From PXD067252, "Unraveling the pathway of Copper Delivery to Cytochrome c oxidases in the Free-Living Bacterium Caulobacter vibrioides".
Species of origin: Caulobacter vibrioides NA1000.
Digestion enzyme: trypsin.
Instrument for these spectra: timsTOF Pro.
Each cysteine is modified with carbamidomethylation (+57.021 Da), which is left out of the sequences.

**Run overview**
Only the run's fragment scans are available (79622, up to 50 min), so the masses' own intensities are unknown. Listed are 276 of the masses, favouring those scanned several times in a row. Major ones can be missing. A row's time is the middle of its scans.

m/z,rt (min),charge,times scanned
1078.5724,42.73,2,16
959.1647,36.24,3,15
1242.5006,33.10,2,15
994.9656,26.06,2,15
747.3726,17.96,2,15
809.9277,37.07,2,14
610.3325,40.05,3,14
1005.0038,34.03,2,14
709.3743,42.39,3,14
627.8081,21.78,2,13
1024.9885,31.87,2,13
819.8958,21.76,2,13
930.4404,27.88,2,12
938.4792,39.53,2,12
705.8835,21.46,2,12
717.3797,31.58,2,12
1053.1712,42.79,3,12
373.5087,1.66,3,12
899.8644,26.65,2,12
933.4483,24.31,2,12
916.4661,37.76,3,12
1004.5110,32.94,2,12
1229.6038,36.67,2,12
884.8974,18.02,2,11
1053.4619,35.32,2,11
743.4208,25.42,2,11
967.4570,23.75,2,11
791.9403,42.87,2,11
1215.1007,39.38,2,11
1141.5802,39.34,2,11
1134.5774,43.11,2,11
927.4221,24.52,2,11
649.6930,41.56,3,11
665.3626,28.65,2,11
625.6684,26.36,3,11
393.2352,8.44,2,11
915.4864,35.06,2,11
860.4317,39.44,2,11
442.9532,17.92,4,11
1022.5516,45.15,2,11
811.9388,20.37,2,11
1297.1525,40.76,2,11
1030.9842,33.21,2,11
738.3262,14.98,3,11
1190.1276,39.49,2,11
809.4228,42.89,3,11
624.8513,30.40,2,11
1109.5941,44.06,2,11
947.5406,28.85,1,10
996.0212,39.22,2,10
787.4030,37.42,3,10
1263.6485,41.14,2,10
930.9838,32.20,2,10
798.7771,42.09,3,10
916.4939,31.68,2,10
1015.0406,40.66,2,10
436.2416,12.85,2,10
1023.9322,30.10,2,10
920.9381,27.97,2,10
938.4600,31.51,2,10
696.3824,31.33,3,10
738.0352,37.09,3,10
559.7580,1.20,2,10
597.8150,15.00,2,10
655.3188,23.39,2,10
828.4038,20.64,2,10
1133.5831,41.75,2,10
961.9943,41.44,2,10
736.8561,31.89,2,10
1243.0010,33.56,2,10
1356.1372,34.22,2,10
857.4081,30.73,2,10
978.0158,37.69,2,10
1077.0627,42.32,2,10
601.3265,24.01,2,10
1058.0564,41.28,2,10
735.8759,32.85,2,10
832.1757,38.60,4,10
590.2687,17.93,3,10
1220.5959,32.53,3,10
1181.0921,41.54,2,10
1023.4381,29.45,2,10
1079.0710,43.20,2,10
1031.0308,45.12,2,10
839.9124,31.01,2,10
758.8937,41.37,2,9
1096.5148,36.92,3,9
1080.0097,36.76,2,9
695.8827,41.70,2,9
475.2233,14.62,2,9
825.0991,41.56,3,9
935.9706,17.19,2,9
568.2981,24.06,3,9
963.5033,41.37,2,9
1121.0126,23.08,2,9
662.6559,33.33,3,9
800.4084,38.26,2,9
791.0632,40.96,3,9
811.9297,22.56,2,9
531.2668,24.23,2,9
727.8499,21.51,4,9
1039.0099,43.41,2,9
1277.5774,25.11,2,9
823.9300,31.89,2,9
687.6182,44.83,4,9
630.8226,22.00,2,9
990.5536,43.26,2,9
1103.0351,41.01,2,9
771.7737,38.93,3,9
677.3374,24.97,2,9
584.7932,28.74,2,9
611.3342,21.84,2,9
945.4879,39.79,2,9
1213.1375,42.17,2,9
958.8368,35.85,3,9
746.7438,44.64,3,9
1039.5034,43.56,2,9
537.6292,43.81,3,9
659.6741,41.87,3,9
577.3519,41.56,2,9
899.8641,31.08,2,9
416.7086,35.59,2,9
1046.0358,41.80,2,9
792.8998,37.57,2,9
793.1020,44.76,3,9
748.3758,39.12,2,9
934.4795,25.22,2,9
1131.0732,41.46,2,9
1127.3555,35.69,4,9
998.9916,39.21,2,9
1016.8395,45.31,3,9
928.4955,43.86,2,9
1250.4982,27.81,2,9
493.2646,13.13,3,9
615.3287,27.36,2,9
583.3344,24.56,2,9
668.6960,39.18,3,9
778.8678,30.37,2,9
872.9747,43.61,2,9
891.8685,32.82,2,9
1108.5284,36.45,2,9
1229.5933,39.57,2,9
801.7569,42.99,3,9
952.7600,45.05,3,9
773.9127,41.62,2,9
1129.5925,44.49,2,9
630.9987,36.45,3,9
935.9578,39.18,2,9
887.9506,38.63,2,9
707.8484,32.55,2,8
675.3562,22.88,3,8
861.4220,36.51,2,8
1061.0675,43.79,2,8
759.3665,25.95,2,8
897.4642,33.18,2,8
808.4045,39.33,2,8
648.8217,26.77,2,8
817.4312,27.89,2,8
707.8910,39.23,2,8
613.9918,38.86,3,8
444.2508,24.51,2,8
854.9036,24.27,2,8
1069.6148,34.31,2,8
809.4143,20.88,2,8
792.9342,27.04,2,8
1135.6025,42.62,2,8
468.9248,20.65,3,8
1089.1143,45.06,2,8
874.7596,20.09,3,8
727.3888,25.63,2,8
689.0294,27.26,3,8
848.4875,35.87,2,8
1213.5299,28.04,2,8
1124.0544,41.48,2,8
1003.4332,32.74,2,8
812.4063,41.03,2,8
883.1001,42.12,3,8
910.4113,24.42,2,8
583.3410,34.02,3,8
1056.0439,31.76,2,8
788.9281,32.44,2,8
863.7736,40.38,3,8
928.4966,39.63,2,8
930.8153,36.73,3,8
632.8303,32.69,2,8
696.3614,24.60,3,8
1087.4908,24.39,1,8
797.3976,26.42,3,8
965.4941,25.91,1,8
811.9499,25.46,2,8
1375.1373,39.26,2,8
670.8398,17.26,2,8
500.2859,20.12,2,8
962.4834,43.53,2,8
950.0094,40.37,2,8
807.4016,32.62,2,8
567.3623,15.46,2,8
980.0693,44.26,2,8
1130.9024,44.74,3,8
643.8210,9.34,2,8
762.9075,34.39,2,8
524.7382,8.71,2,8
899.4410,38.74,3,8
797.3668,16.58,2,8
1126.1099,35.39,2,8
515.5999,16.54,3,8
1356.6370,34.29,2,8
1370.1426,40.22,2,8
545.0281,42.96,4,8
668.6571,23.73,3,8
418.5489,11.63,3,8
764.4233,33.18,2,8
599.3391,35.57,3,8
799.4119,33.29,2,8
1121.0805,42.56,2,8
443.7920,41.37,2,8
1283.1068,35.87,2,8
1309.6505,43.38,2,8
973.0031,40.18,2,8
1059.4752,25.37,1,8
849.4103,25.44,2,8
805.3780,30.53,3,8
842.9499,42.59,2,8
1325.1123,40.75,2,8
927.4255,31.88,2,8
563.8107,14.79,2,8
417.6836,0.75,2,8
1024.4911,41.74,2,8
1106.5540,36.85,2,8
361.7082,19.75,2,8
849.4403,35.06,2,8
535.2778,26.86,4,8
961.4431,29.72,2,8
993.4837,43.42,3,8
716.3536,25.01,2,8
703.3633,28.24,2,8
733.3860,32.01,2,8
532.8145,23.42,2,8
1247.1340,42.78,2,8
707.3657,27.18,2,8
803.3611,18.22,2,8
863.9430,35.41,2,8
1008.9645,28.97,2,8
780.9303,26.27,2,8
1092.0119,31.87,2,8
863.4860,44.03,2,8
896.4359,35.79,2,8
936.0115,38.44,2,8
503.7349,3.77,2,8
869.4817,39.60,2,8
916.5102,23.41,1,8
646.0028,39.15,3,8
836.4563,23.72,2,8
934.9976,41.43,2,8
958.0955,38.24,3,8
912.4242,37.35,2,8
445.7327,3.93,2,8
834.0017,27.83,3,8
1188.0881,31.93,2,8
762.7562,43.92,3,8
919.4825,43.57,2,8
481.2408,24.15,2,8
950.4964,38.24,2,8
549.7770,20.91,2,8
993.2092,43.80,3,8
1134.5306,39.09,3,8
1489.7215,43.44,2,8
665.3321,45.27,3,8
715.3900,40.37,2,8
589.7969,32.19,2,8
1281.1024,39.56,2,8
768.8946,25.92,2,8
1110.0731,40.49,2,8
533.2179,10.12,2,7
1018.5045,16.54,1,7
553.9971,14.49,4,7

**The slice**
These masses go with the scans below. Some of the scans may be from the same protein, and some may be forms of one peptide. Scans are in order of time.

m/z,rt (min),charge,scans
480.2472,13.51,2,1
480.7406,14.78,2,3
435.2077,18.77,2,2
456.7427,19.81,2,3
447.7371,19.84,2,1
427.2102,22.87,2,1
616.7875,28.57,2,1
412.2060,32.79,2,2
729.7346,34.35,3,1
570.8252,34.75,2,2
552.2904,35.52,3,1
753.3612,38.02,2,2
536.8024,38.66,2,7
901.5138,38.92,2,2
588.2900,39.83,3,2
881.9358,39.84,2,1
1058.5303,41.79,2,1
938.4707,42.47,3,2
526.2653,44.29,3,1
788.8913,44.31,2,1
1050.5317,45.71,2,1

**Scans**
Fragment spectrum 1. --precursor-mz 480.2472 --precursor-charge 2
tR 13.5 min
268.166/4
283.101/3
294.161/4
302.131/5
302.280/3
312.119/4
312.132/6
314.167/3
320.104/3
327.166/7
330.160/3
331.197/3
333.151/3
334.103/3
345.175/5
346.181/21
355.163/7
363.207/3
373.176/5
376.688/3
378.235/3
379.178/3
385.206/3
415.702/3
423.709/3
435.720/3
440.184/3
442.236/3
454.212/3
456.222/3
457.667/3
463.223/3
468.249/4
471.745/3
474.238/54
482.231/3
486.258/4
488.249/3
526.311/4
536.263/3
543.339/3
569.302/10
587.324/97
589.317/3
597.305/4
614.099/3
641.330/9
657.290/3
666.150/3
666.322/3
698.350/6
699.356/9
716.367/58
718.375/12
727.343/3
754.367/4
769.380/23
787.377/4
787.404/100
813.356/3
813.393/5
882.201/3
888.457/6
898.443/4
Matches: {"ATAELQNGR": "99%"}
From: Arginine--tRNA ligase (argS, B8H4W0)
Peak annotations:
346.18,y3
474.24,y4
587.32,y5
716.37,y6
787.40,y7
888.46,y8
373.18,b4
486.26,b5
698.35,y6-H2O
769.38,y7-H2O
385.21,y7-H2O^2
435.72,y8-H2O^2
355.16,b4-H2O
468.25,b5-H2O
345.18,a4
302.13,int. TAE
314.17,int. AEL

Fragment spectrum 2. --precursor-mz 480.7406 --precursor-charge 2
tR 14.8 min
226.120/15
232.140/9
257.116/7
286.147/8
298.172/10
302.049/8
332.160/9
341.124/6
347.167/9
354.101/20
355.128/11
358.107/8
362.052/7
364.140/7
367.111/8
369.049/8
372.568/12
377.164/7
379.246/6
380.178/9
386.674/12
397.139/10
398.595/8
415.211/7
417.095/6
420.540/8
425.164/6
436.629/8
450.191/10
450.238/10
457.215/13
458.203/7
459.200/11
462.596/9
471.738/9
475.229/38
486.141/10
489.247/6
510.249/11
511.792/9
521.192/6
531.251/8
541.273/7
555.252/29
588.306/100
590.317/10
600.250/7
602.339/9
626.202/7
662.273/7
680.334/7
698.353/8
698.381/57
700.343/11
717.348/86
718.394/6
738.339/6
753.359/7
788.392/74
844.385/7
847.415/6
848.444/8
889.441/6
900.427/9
Against scan 1, this peptide measures about 0.99 Da heavier. Shifted by that mass: scan 1's y3 to 347.17, y4 to 475.23, y5 to 588.31, y6 to 717.35, y7 to 788.39.
Matches: {"ATAELQN[Deamidated]GR": "98%"}
From: Arginine--tRNA ligase (argS, B8H4W0)
Peak annotations:
232.14,y2
347.17,y3
475.23,y4
588.31,y5
717.35,y6
788.39,y7
889.44,y8
457.22,y4-H2O
458.20,y4-NH3
286.15,y5-NH3^2
226.12,b3-H2O
471.74,p-H2O^2

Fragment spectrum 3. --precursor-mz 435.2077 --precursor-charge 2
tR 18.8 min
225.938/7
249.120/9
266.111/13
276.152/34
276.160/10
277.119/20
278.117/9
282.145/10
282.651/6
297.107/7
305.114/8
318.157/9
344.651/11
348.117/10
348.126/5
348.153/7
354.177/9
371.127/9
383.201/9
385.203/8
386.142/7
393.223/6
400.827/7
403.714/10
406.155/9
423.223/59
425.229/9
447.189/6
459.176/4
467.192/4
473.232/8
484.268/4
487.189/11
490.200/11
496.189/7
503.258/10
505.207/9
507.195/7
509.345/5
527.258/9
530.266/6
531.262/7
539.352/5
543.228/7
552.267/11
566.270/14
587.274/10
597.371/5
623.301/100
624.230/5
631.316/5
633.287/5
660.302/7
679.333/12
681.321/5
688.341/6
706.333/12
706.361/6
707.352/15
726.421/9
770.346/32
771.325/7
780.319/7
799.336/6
Matches: {"VM[Oxidation]AEFEK": "99%"}
From: Arginine--tRNA ligase (argS, B8H4W0)
Peak annotations:
276.15,y2
423.22,y3
552.27,y4
623.30,y5
770.35,y6
447.19,b4
706.33,y6-CH4SO
348.15,int. AEF

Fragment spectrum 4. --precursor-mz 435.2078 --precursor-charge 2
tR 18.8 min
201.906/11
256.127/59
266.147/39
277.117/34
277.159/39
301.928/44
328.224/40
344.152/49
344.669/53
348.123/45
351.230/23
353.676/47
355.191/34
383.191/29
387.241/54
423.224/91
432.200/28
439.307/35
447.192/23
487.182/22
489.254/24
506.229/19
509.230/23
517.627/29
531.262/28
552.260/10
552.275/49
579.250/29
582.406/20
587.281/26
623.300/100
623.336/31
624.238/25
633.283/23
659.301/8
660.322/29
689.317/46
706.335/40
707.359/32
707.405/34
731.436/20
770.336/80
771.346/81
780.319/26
The same precursor as scan 3 and at about the same time. Recurring here: that scan's b4, y3, y4, y5 and y6.
Matches: {"VM[Oxidation]AEFEK": "99%"}
From: Arginine--tRNA ligase (argS, B8H4W0)
Peak annotations:
423.22,y3
552.26,y4
623.30,y5
770.34,y6
447.19,b4
706.34,y6-CH4SO
383.19,b4-CH4SO
659.30,b6-CH4SO

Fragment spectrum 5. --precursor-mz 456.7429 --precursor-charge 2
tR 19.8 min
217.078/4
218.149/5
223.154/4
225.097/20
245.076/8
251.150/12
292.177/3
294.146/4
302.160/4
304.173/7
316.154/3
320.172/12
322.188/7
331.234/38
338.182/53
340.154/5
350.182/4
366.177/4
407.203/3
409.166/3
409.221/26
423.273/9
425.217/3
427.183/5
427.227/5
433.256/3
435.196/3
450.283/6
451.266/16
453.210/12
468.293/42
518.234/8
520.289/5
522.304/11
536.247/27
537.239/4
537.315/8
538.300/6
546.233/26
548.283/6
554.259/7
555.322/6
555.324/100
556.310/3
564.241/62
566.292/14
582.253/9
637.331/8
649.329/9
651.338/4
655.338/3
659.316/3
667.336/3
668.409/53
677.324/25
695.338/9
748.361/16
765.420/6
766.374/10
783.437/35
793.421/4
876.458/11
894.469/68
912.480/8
Matches: {"EDLSHLAK": "99%"}
From: Glycosyltransferase (CCNA_00466, A0A0H3C5G9)
Peak annotations:
218.15,y2
331.23,y3
468.29,y4
555.32,y5
668.41,y6
783.44,y7
245.08,b2
582.25,b5
695.34,b6
766.37,b7
450.28,y4-H2O
451.27,y4-NH3
537.32,y5-H2O
538.30,y5-NH3
765.42,y7-H2O
340.15,b3-H2O
427.18,b4-H2O
564.24,b5-H2O
677.32,b6-H2O
748.36,b7-H2O
554.26,a5
912.48,p
223.15,int. HL-CO
225.10,int. SH
251.15,int. HL
320.17,int. LSH-H2O
322.19,int. HLA
338.18,int. LSH
409.22,int. SHLA
453.21,int. DLSH

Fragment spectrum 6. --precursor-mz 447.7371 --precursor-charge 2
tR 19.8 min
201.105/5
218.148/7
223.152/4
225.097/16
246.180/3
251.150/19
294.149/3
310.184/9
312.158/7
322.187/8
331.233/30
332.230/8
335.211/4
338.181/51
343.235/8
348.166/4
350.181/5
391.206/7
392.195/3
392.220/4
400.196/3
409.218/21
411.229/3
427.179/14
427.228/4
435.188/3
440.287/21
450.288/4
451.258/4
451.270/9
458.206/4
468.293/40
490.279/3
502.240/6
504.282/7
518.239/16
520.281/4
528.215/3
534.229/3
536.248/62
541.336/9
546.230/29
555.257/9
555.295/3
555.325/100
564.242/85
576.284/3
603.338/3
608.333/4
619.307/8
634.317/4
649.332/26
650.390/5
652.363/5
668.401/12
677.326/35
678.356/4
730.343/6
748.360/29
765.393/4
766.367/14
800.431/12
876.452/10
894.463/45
Relative to scan 5, the neutral mass is about 18.01 Da lighter. Shared peaks include scan 5's y2, y3, y4, y5 and y6. Moved by the same mass: that scan's b5 to 564.24, b6 to 677.33, b7 to 748.36.
Matches: {"E[Dehydrated]DLSHLAK": "80%", "ED[Dehydrated]LSHLAK": "10%"}
Localization is not certain.
From: Glycosyltransferase (CCNA_00466, A0A0H3C5G9)
Peak annotations, taking the likeliest candidate:
218.15,y2
331.23,y3
468.29,y4
555.33,y5
668.40,y6
392.22,y7^2
427.18,b4
564.24,b5
677.33,b6
748.36,b7
451.27,y4-NH3
650.39,y6-H2O
546.23,b5-H2O
730.34,b7-H2O
312.16,a3
536.25,a5
649.33,a6
894.46,p
225.10,int. SH
251.15,int. HL
322.19,int. HLA
338.18,int. LSH
409.22,int. SHLA

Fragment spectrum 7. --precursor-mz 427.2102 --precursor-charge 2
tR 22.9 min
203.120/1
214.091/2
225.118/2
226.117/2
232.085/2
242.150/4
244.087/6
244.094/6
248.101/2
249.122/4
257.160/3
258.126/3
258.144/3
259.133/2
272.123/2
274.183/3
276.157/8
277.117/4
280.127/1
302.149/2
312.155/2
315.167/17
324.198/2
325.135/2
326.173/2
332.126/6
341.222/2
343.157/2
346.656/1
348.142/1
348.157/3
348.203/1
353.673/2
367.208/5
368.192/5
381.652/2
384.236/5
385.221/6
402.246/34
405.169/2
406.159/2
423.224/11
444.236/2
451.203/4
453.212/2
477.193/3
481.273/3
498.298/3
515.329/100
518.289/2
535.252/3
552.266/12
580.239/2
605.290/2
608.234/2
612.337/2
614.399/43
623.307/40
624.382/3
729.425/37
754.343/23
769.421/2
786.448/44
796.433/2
Compared with scan 3, this peptide measures about 16.00 Da lighter. The peaks in common include that scan's y2, y3, y4 and y5. Shifted by that mass: that scan's y6 to 754.34.
Matches: {"VMAEFEK": "98%"}
From: Arginine--tRNA ligase (argS, B8H4W0)
Peak annotations:
276.16,y2
423.22,y3
552.27,y4
623.31,y5
312.16,y5^2
754.34,y6
302.15,b3
258.14,y2-H2O
259.13,y2-NH3
605.29,y5-H2O
203.12,a2
332.13,int. MAE
348.16,int. AEF
406.16,int. EFE

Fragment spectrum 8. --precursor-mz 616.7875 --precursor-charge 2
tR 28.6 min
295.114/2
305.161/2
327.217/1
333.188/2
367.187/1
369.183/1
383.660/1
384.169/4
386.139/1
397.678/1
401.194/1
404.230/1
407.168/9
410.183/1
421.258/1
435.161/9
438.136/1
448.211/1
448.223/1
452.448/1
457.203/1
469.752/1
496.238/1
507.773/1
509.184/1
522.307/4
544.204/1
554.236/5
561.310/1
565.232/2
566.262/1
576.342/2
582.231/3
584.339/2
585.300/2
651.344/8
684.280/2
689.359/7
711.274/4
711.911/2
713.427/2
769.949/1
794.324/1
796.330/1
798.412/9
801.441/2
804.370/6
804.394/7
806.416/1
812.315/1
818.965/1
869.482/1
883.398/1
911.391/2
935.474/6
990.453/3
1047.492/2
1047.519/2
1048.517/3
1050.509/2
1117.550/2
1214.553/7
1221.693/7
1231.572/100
Matches: {"[Gln->pyro-Glu]-QADHFETVFR": "99%"}
From: Arginine--tRNA ligase (argS, B8H4W0)
Peak annotations:
421.26,y3
522.31,y4
651.34,y5
798.41,y6
935.47,y7
1050.51,y8
435.16,b4
582.23,b5
711.27,b6
812.32,b7
911.39,b8
305.16,y2-NH3
404.23,y3-NH3
794.32,b7-H2O
407.17,a4
554.24,a5
883.40,a8

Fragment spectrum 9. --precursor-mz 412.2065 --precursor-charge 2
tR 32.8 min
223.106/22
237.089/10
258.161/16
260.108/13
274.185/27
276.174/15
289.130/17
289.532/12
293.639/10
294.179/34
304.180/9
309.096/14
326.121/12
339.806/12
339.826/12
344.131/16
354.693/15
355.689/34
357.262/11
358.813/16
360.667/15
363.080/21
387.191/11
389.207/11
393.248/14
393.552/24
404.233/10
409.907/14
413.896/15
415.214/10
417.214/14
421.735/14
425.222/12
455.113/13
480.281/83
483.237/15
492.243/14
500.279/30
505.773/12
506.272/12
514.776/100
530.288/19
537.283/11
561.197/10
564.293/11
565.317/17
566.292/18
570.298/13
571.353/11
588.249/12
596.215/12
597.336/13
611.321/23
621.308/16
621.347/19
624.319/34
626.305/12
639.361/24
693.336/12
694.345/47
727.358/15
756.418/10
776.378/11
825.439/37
Matches: {"DPMSVFK": "99%"}
From: DUF2939 domain-containing protein (CCNA_02608, A0A0H3CA78)
Peak annotations:
294.18,y2
393.25,y3
480.28,y4
611.32,y5
354.69,y6^2
344.13,b3
326.12,b3-H2O

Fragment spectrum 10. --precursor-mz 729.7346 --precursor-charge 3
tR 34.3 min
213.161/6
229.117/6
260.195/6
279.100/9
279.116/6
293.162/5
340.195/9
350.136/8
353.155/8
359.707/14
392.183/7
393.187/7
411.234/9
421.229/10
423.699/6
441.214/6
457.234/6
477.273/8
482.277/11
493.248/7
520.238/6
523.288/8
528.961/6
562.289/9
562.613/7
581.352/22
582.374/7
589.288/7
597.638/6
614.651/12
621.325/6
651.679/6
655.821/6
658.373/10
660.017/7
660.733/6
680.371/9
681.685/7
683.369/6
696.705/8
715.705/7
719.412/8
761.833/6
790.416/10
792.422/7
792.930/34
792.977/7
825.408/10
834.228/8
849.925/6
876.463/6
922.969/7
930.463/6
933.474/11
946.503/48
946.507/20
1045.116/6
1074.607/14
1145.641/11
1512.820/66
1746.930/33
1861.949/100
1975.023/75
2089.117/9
Matches: {"VLIDYAGPNVAKPMHVGHLR": "99%"}
From: Arginine--tRNA ligase (argS, B8H4W0)
Peak annotations:
482.28,y4
581.35,y5
359.71,y6^2
946.50,y8
1074.61,y9
1145.64,y10
1512.82,y14
792.42,y15^2
1746.93,y16
1861.95,y17
621.33,y17^3
1975.02,y18
696.71,y19^3
213.16,b2
922.97,y17-NH3^2
229.12,int. ID
279.10,int. DY
350.14,int. DYA
392.18,int. IDY

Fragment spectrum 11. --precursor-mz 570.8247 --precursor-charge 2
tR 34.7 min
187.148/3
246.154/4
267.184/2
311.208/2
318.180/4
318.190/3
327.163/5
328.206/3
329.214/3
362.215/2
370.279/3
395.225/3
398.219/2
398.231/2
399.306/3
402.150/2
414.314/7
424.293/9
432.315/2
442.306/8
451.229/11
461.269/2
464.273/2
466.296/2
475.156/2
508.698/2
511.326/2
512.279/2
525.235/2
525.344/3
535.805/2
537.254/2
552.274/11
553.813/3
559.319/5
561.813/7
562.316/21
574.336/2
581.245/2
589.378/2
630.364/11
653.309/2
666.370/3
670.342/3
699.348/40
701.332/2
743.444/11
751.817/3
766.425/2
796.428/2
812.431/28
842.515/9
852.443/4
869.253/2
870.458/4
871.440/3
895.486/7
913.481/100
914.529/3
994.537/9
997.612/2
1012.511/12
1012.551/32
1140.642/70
Matches: {"KVTIFTFER": "99%"}
From: DUF2939 domain-containing protein (CCNA_02608, A0A0H3CA78)
Peak annotations:
451.23,y3
552.27,y4
699.35,y5
812.43,y6
913.48,y7
1012.55,y8
329.21,b3
442.31,b4
589.38,b5
994.54,y8-H2O
311.21,b3-H2O
424.29,b4-H2O
561.81,p-H2O^2
562.32,p-NH3^2
1140.64,p
525.24,int. FTFE
Apparently also in the isolation window: IGQVLALEAAR (2+), giving b5 511.33, y5 559.32, y7 743.44, y8 842.52

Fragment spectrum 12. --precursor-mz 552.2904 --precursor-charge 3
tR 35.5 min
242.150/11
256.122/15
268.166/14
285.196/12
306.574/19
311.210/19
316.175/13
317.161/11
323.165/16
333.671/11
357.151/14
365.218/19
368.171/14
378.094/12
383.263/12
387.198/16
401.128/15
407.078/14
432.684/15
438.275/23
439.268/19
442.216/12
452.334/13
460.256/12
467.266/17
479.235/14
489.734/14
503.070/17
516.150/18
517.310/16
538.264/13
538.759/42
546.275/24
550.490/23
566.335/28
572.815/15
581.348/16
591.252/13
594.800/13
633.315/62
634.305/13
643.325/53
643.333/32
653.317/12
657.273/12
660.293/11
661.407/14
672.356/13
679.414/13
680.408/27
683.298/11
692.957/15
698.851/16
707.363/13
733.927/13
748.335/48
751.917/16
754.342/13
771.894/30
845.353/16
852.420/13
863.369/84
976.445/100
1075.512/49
Matches: no confident match

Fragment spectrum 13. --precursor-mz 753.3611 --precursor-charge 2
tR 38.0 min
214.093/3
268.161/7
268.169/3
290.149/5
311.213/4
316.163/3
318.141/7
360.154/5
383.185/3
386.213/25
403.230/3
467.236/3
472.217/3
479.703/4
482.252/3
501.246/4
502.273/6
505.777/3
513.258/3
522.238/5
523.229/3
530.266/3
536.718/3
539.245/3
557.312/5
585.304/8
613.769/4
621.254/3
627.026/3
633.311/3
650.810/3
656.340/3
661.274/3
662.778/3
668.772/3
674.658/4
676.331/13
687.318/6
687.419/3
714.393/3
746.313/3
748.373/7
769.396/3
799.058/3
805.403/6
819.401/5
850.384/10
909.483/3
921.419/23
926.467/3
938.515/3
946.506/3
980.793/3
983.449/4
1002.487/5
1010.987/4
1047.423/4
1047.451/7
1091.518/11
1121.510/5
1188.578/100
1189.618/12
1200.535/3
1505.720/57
Matches: {"GPYPGIAYWDPNR": "99%"}
From: DUF2939 domain-containing protein (CCNA_02608, A0A0H3CA78)
Peak annotations:
386.21,y3
501.25,y4
687.32,y5
850.38,y6
921.42,y7
1091.52,y9
1188.58,y10
676.33,y11^2
318.14,b3
472.22,b5
585.30,b6
656.34,b7
819.40,b8
290.15,a3
1505.72,p

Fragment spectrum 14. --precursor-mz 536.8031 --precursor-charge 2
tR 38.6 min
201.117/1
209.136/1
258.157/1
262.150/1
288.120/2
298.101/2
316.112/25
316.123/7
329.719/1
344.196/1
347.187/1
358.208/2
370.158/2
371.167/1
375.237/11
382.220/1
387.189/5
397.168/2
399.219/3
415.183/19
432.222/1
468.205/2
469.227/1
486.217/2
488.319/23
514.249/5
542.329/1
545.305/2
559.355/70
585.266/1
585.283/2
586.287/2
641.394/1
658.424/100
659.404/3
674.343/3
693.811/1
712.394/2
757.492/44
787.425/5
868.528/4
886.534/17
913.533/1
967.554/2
Matches: {"DAEVVALLSR": "99%"}
From: Glycosyltransferase (CCNA_00466, A0A0H3C5G9)
Peak annotations:
262.15,y2
375.24,y3
488.32,y4
559.36,y5
658.42,y6
329.72,y6^2
757.49,y7
886.53,y8
316.11,b3
415.18,b4
514.25,b5
585.28,b6
358.21,y3-NH3
542.33,y5-NH3
641.39,y6-NH3
868.53,y8-H2O
298.10,b3-H2O
397.17,b4-H2O
288.12,a3
387.19,a4
Apparently also in the isolation window: WVIELAADR (2+), giving y4 432.22, y5 545.31, y6 674.34, y7 787.43

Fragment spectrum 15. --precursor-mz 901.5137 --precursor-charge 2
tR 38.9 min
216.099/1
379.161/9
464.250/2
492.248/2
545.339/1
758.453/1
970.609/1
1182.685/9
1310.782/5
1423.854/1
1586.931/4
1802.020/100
Matches: {"SQYIKPDLVNVVTLGR": "90%"}
From: Glycosyltransferase (CCNA_00466, A0A0H3C5G9)
Peak annotations:
545.34,y5
758.45,y7
970.61,y9
1182.69,y11
1310.78,y12
1423.85,y13
1586.93,y14
216.10,b2
379.16,b3
492.25,b4
464.25,b8-H2O^2
1802.02,p

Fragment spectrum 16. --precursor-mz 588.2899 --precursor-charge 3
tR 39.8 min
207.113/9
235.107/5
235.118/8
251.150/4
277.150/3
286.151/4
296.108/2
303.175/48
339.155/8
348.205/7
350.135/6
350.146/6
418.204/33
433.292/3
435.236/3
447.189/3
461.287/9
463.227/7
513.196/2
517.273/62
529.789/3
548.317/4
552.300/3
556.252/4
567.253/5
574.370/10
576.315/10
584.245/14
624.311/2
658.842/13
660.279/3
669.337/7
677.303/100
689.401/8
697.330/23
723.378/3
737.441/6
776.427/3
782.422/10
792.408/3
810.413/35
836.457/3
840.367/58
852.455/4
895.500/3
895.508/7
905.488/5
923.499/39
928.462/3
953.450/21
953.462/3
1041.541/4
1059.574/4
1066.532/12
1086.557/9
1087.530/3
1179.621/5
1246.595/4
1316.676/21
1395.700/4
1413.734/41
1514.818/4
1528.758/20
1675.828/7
Matches: {"SFDPHLILYCVDQR": "99%"}
From: Arginine--tRNA ligase (argS, B8H4W0)
Peak annotations:
303.18,y2
418.20,y3
517.27,y4
677.30,y5
339.16,y5^2
840.37,y6
953.45,y7
1066.53,y8
1179.62,y9
1316.68,y10
658.84,y10^2
1413.73,y11
1528.76,y12
1675.83,y13
235.11,b2
350.14,b3
447.19,b4
584.25,b5
697.33,b6
810.41,b7
923.50,b8
1086.56,b9
1246.60,b10
286.15,y2-NH3
660.28,y5-NH3
792.41,b7-H2O
905.49,b8-H2O
207.11,a2
556.25,a5
669.34,a6
782.42,a7
895.50,a8
235.12,int. PH
251.15,int. HL
348.21,int. PHL
350.15,int. DPH
461.29,int. PHLI
463.23,int. DPHL
574.37,int. PHLIL

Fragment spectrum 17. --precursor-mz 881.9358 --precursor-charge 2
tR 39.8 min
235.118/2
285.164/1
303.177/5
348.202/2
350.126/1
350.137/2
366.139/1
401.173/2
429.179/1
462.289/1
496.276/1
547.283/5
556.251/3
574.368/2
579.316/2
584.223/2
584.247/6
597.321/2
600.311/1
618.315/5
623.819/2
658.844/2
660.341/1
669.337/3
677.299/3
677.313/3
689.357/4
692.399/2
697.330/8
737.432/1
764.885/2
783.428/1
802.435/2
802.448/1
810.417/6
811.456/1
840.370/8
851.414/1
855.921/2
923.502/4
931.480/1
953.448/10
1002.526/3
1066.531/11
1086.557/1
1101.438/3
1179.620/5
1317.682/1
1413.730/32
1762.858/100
The same neutral mass as scan 16, in a different charge state and at about the same time. Recurring here: scan 16's y2, y5, y6, y7, y8, y9, y10^2 and y11.
Matches: {"SFDPHLILYCVDQR": "99%"}
From: Arginine--tRNA ligase (argS, B8H4W0)
Peak annotations:
303.18,y2
677.30,y5
840.37,y6
953.45,y7
1066.53,y8
1179.62,y9
658.84,y10^2
1413.73,y11
764.89,y12^2
350.14,b3
584.25,b5
697.33,b6
810.42,b7
923.50,b8
1086.56,b9
401.17,y3-NH3
429.18,b4-H2O
556.25,a5
669.34,a6
1762.86,p
235.12,int. PH
348.20,int. PHL
574.37,int. PHLIL
737.43,int. PHLILY

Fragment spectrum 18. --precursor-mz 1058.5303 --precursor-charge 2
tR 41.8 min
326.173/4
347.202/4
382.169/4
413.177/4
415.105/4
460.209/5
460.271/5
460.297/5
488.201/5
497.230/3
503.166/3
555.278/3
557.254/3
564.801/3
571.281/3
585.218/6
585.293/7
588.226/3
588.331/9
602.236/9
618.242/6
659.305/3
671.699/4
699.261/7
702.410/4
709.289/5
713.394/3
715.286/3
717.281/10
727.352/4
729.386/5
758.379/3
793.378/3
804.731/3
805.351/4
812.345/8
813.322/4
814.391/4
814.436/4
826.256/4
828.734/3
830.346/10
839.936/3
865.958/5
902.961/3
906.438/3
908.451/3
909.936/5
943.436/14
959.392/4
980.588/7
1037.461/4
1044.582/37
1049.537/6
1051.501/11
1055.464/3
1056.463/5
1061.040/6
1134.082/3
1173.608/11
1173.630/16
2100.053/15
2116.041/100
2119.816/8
Matches: {"GESDVNDLIEPM[Oxidation]VLQLEAK": "90%"}
From: Arginine--tRNA ligase (argS, B8H4W0)
Peak annotations:
460.27,y4
588.33,y5
1044.58,y9
1173.61,y10
488.20,b5
602.24,b6
717.28,b7
830.35,b8
943.44,b9
585.22,b6-NH3
699.26,b7-H2O
812.35,b8-H2O
813.32,b8-NH3
1055.46,b10-NH3
1049.54,p-H2O^2
2116.04,p

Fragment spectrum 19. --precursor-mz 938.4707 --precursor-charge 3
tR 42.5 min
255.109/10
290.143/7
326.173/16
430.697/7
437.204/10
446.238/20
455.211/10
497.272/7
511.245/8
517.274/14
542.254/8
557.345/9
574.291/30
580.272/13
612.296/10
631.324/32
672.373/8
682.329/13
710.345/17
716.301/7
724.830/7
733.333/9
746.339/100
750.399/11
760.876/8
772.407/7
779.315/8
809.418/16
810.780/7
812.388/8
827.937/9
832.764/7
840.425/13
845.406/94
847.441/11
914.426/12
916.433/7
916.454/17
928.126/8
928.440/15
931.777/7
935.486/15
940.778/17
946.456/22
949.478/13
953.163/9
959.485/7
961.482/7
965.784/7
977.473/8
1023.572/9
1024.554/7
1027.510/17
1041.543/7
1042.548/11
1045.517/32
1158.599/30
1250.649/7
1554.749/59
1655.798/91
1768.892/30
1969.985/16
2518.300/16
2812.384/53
Matches: {"YNPDIEITVITPAQVDQAVN[Deamidated]GGAGVDR": "99%"}
From: Glycosyltransferase (CCNA_00466, A0A0H3C5G9)
Peak annotations:
290.14,y2
446.24,y4
517.27,y5
574.29,y6
631.32,y7
746.34,y8
916.45,y10
580.27,y12^2
1554.75,y16
1655.80,y17
1768.89,y18
1041.54,y21^2
845.41,b7
946.46,b8
1045.52,b9
1158.60,b10
2518.30,y25-H2O
928.44,b8-H2O
1027.51,b9-H2O
326.17,int. PDI
455.21,int. PDIE

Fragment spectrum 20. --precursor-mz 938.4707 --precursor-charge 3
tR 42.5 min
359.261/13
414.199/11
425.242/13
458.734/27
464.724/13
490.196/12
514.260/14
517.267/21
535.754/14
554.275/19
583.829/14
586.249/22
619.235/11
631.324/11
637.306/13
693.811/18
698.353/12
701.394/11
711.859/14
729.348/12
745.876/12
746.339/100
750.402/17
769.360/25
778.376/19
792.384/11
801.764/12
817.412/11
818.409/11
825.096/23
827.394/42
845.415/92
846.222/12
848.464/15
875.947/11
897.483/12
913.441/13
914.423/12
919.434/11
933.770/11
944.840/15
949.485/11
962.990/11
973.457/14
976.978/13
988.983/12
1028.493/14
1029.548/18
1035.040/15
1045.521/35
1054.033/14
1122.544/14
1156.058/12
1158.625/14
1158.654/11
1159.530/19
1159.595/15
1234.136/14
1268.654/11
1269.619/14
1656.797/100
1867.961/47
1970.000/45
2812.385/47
The same precursor as scan 19 and at about the same time. Recurring here: that scan's b7, b9, b10, y5, y7 and y8.
Matches: {"YNPDIEITVITPAQVDQAVN[Deamidated]GGAGVDR": "90%"}
From: Glycosyltransferase (CCNA_00466, A0A0H3C5G9)
Peak annotations:
517.27,y5
631.32,y7
746.34,y8
458.73,y10^2
1159.53,y12
729.35,y15^2
1867.96,y19
1268.65,y25^2
490.20,b4
845.42,b7
1045.52,b9
1158.63,b10
414.20,y9-H2O^2
769.36,y16-NH3^2
875.95,y18-H2O^2
586.25,b5-NH3
827.39,b7-H2O
1028.49,b9-NH3
817.41,a7
818.41,a7 isotope

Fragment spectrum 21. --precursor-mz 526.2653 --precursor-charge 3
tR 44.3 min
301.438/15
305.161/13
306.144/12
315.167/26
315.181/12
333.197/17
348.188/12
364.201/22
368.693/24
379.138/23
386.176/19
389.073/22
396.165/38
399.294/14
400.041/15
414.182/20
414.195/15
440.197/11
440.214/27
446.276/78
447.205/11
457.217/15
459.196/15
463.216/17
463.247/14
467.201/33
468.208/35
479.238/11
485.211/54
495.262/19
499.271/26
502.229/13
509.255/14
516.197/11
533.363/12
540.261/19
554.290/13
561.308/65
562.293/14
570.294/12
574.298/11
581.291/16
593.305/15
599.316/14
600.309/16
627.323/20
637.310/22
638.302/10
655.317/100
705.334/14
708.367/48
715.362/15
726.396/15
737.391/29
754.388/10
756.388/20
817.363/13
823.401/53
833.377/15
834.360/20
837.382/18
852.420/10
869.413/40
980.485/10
Matches: {"EFHALGVDFDLWK": "99%"}
From: Arginine--tRNA ligase (argS, B8H4W0)
Peak annotations:
333.20,y2
446.28,y3
561.31,y4
708.37,y5
823.40,y6
414.18,b3
485.21,b4
655.32,b6
754.39,b7
869.41,b8
315.18,y2-H2O
715.36,y12-H2O^2
396.17,b3-H2O
467.20,b4-H2O
637.31,b6-H2O
368.69,b7-H2O^2
386.18,a3
457.22,a4
627.32,a6
726.40,a7

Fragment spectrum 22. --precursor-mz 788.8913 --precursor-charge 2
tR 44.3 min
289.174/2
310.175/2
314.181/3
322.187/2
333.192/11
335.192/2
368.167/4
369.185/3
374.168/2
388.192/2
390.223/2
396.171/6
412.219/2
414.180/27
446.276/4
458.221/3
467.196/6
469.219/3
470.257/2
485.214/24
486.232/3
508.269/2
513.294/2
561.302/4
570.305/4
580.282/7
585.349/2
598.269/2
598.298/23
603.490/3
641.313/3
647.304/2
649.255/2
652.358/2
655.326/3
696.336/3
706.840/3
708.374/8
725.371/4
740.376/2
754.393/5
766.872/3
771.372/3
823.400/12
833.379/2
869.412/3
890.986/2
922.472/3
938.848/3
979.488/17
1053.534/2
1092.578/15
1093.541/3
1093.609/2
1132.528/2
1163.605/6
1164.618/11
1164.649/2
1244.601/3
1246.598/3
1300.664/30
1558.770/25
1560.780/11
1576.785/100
The same neutral mass as scan 21, at another charge and at about the same time. The peaks in common include scan 21's b6, b7, b8, y2, y3, y4, y5 and y6.
Matches: {"EFHALGVDFDLWK": "99%"}
From: Arginine--tRNA ligase (argS, B8H4W0)
Peak annotations:
333.19,y2
446.28,y3
561.30,y4
708.37,y5
823.40,y6
922.47,y7
979.49,y8
1092.58,y9
1163.61,y10
1300.66,y11
414.18,b3
485.21,b4
598.30,b5
655.33,b6
754.39,b7
869.41,b8
1244.60,b11
396.17,b3-H2O
467.20,b4-H2O
580.28,b5-H2O
706.84,b12-H2O^2
570.31,a5
1576.79,p
322.19,int. HAL

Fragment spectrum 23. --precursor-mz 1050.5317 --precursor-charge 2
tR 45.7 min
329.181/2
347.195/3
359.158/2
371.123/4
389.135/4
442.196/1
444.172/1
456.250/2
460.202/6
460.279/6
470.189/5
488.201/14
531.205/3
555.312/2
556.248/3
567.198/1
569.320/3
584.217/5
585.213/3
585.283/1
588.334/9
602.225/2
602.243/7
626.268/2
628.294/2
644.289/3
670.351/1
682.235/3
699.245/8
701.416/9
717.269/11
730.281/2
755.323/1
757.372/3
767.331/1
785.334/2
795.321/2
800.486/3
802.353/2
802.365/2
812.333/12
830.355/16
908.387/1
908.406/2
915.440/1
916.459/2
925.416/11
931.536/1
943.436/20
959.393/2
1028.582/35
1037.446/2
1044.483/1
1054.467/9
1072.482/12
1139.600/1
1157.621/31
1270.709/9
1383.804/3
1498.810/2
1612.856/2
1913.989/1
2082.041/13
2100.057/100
Against scan 18, the neutral mass is about 16.00 Da lighter. Recurring here: that scan's b5, b6, b7, b8, b9, y4 and y5. Moved by the same mass: scan 18's y9 to 1028.58, y10 to 1157.62.
Matches: {"GESDVNDLIEPMVLQLEAK": "99%"}
From: Arginine--tRNA ligase (argS, B8H4W0)
Peak annotations:
347.20,y3
460.28,y4
588.33,y5
701.42,y6
800.49,y7
931.54,y8
1028.58,y9
1157.62,y10
1270.71,y11
1383.80,y12
1498.81,y13
1612.86,y14
1913.99,y17
389.14,b4
488.20,b5
602.24,b6
717.27,b7
830.36,b8
943.44,b9
1072.48,b10
329.18,y3-H2O
1139.60,y10-H2O
371.12,b4-H2O
470.19,b5-H2O
585.21,b6-NH3
699.25,b7-H2O
812.33,b8-H2O
925.42,b9-H2O
1054.47,b10-H2O
460.20,a5
802.35,a8
915.44,a9
1044.48,a10
2100.06,p
444.17,int. DVND

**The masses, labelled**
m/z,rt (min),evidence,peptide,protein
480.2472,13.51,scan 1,ATAELQNGR,argS
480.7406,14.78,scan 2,ATAELQN[Deamidated]GR,argS
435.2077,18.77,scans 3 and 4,VM[Oxidation]AEFEK,argS
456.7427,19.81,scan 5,EDLSHLAK,Glycosyltransferase (A0A0H3C5G9)
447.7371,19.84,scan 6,E[Dehydrated]DLSHLAK (site uncertain),Glycosyltransferase (A0A0H3C5G9)
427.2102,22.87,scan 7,VMAEFEK,argS
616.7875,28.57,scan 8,[Gln->pyro-Glu]-QADHFETVFR,argS
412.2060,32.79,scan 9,DPMSVFK,DUF2939 domain-containing protein (A0A0H3CA78)
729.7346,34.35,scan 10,VLIDYAGPNVAKPMHVGHLR,argS
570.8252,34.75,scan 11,KVTIFTFER,DUF2939 domain-containing protein (A0A0H3CA78)
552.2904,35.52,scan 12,unknown,-
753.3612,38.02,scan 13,GPYPGIAYWDPNR,DUF2939 domain-containing protein (A0A0H3CA78)
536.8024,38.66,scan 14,DAEVVALLSR,Glycosyltransferase (A0A0H3C5G9)
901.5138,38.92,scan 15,SQYIKPDLVNVVTLGR,Glycosyltransferase (A0A0H3C5G9)
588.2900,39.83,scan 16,SFDPHLILYCVDQR,argS
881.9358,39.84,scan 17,SFDPHLILYCVDQR,argS
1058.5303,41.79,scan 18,GESDVNDLIEPM[Oxidation]VLQLEAK,argS
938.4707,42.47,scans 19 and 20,YNPDIEITVITPAQVDQAVN[Deamidated]GGAGVDR,Glycosyltransferase (A0A0H3C5G9)
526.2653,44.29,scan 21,EFHALGVDFDLWK,argS
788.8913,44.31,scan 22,EFHALGVDFDLWK,argS
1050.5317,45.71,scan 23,GESDVNDLIEPMVLQLEAK,argS

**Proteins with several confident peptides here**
- Scans 1, 2, 3, 4, 7, 8, 10, 16, 17, 18, 21, 22 and 23: 7 peptides of Arginine--tRNA ligase (argS, B8H4W0). These scans cover residues 116-135, 203-209, 240-248, 269-300 and 351-374 of its 600 residues.
- Scans 5, 6, 14, 15, 19 and 20: 4 peptides of Glycosyltransferase (CCNA_00466, A0A0H3C5G9). These scans cover residues 31-57, 220-235, 276-283 and 307-316 of its 414 residues.
- Scans 9, 11 and 13: 3 peptides of DUF2939 domain-containing protein (CCNA_02608, A0A0H3CA78). These scans cover residues 79-85, 139-151 and 164-172 of its 192 residues.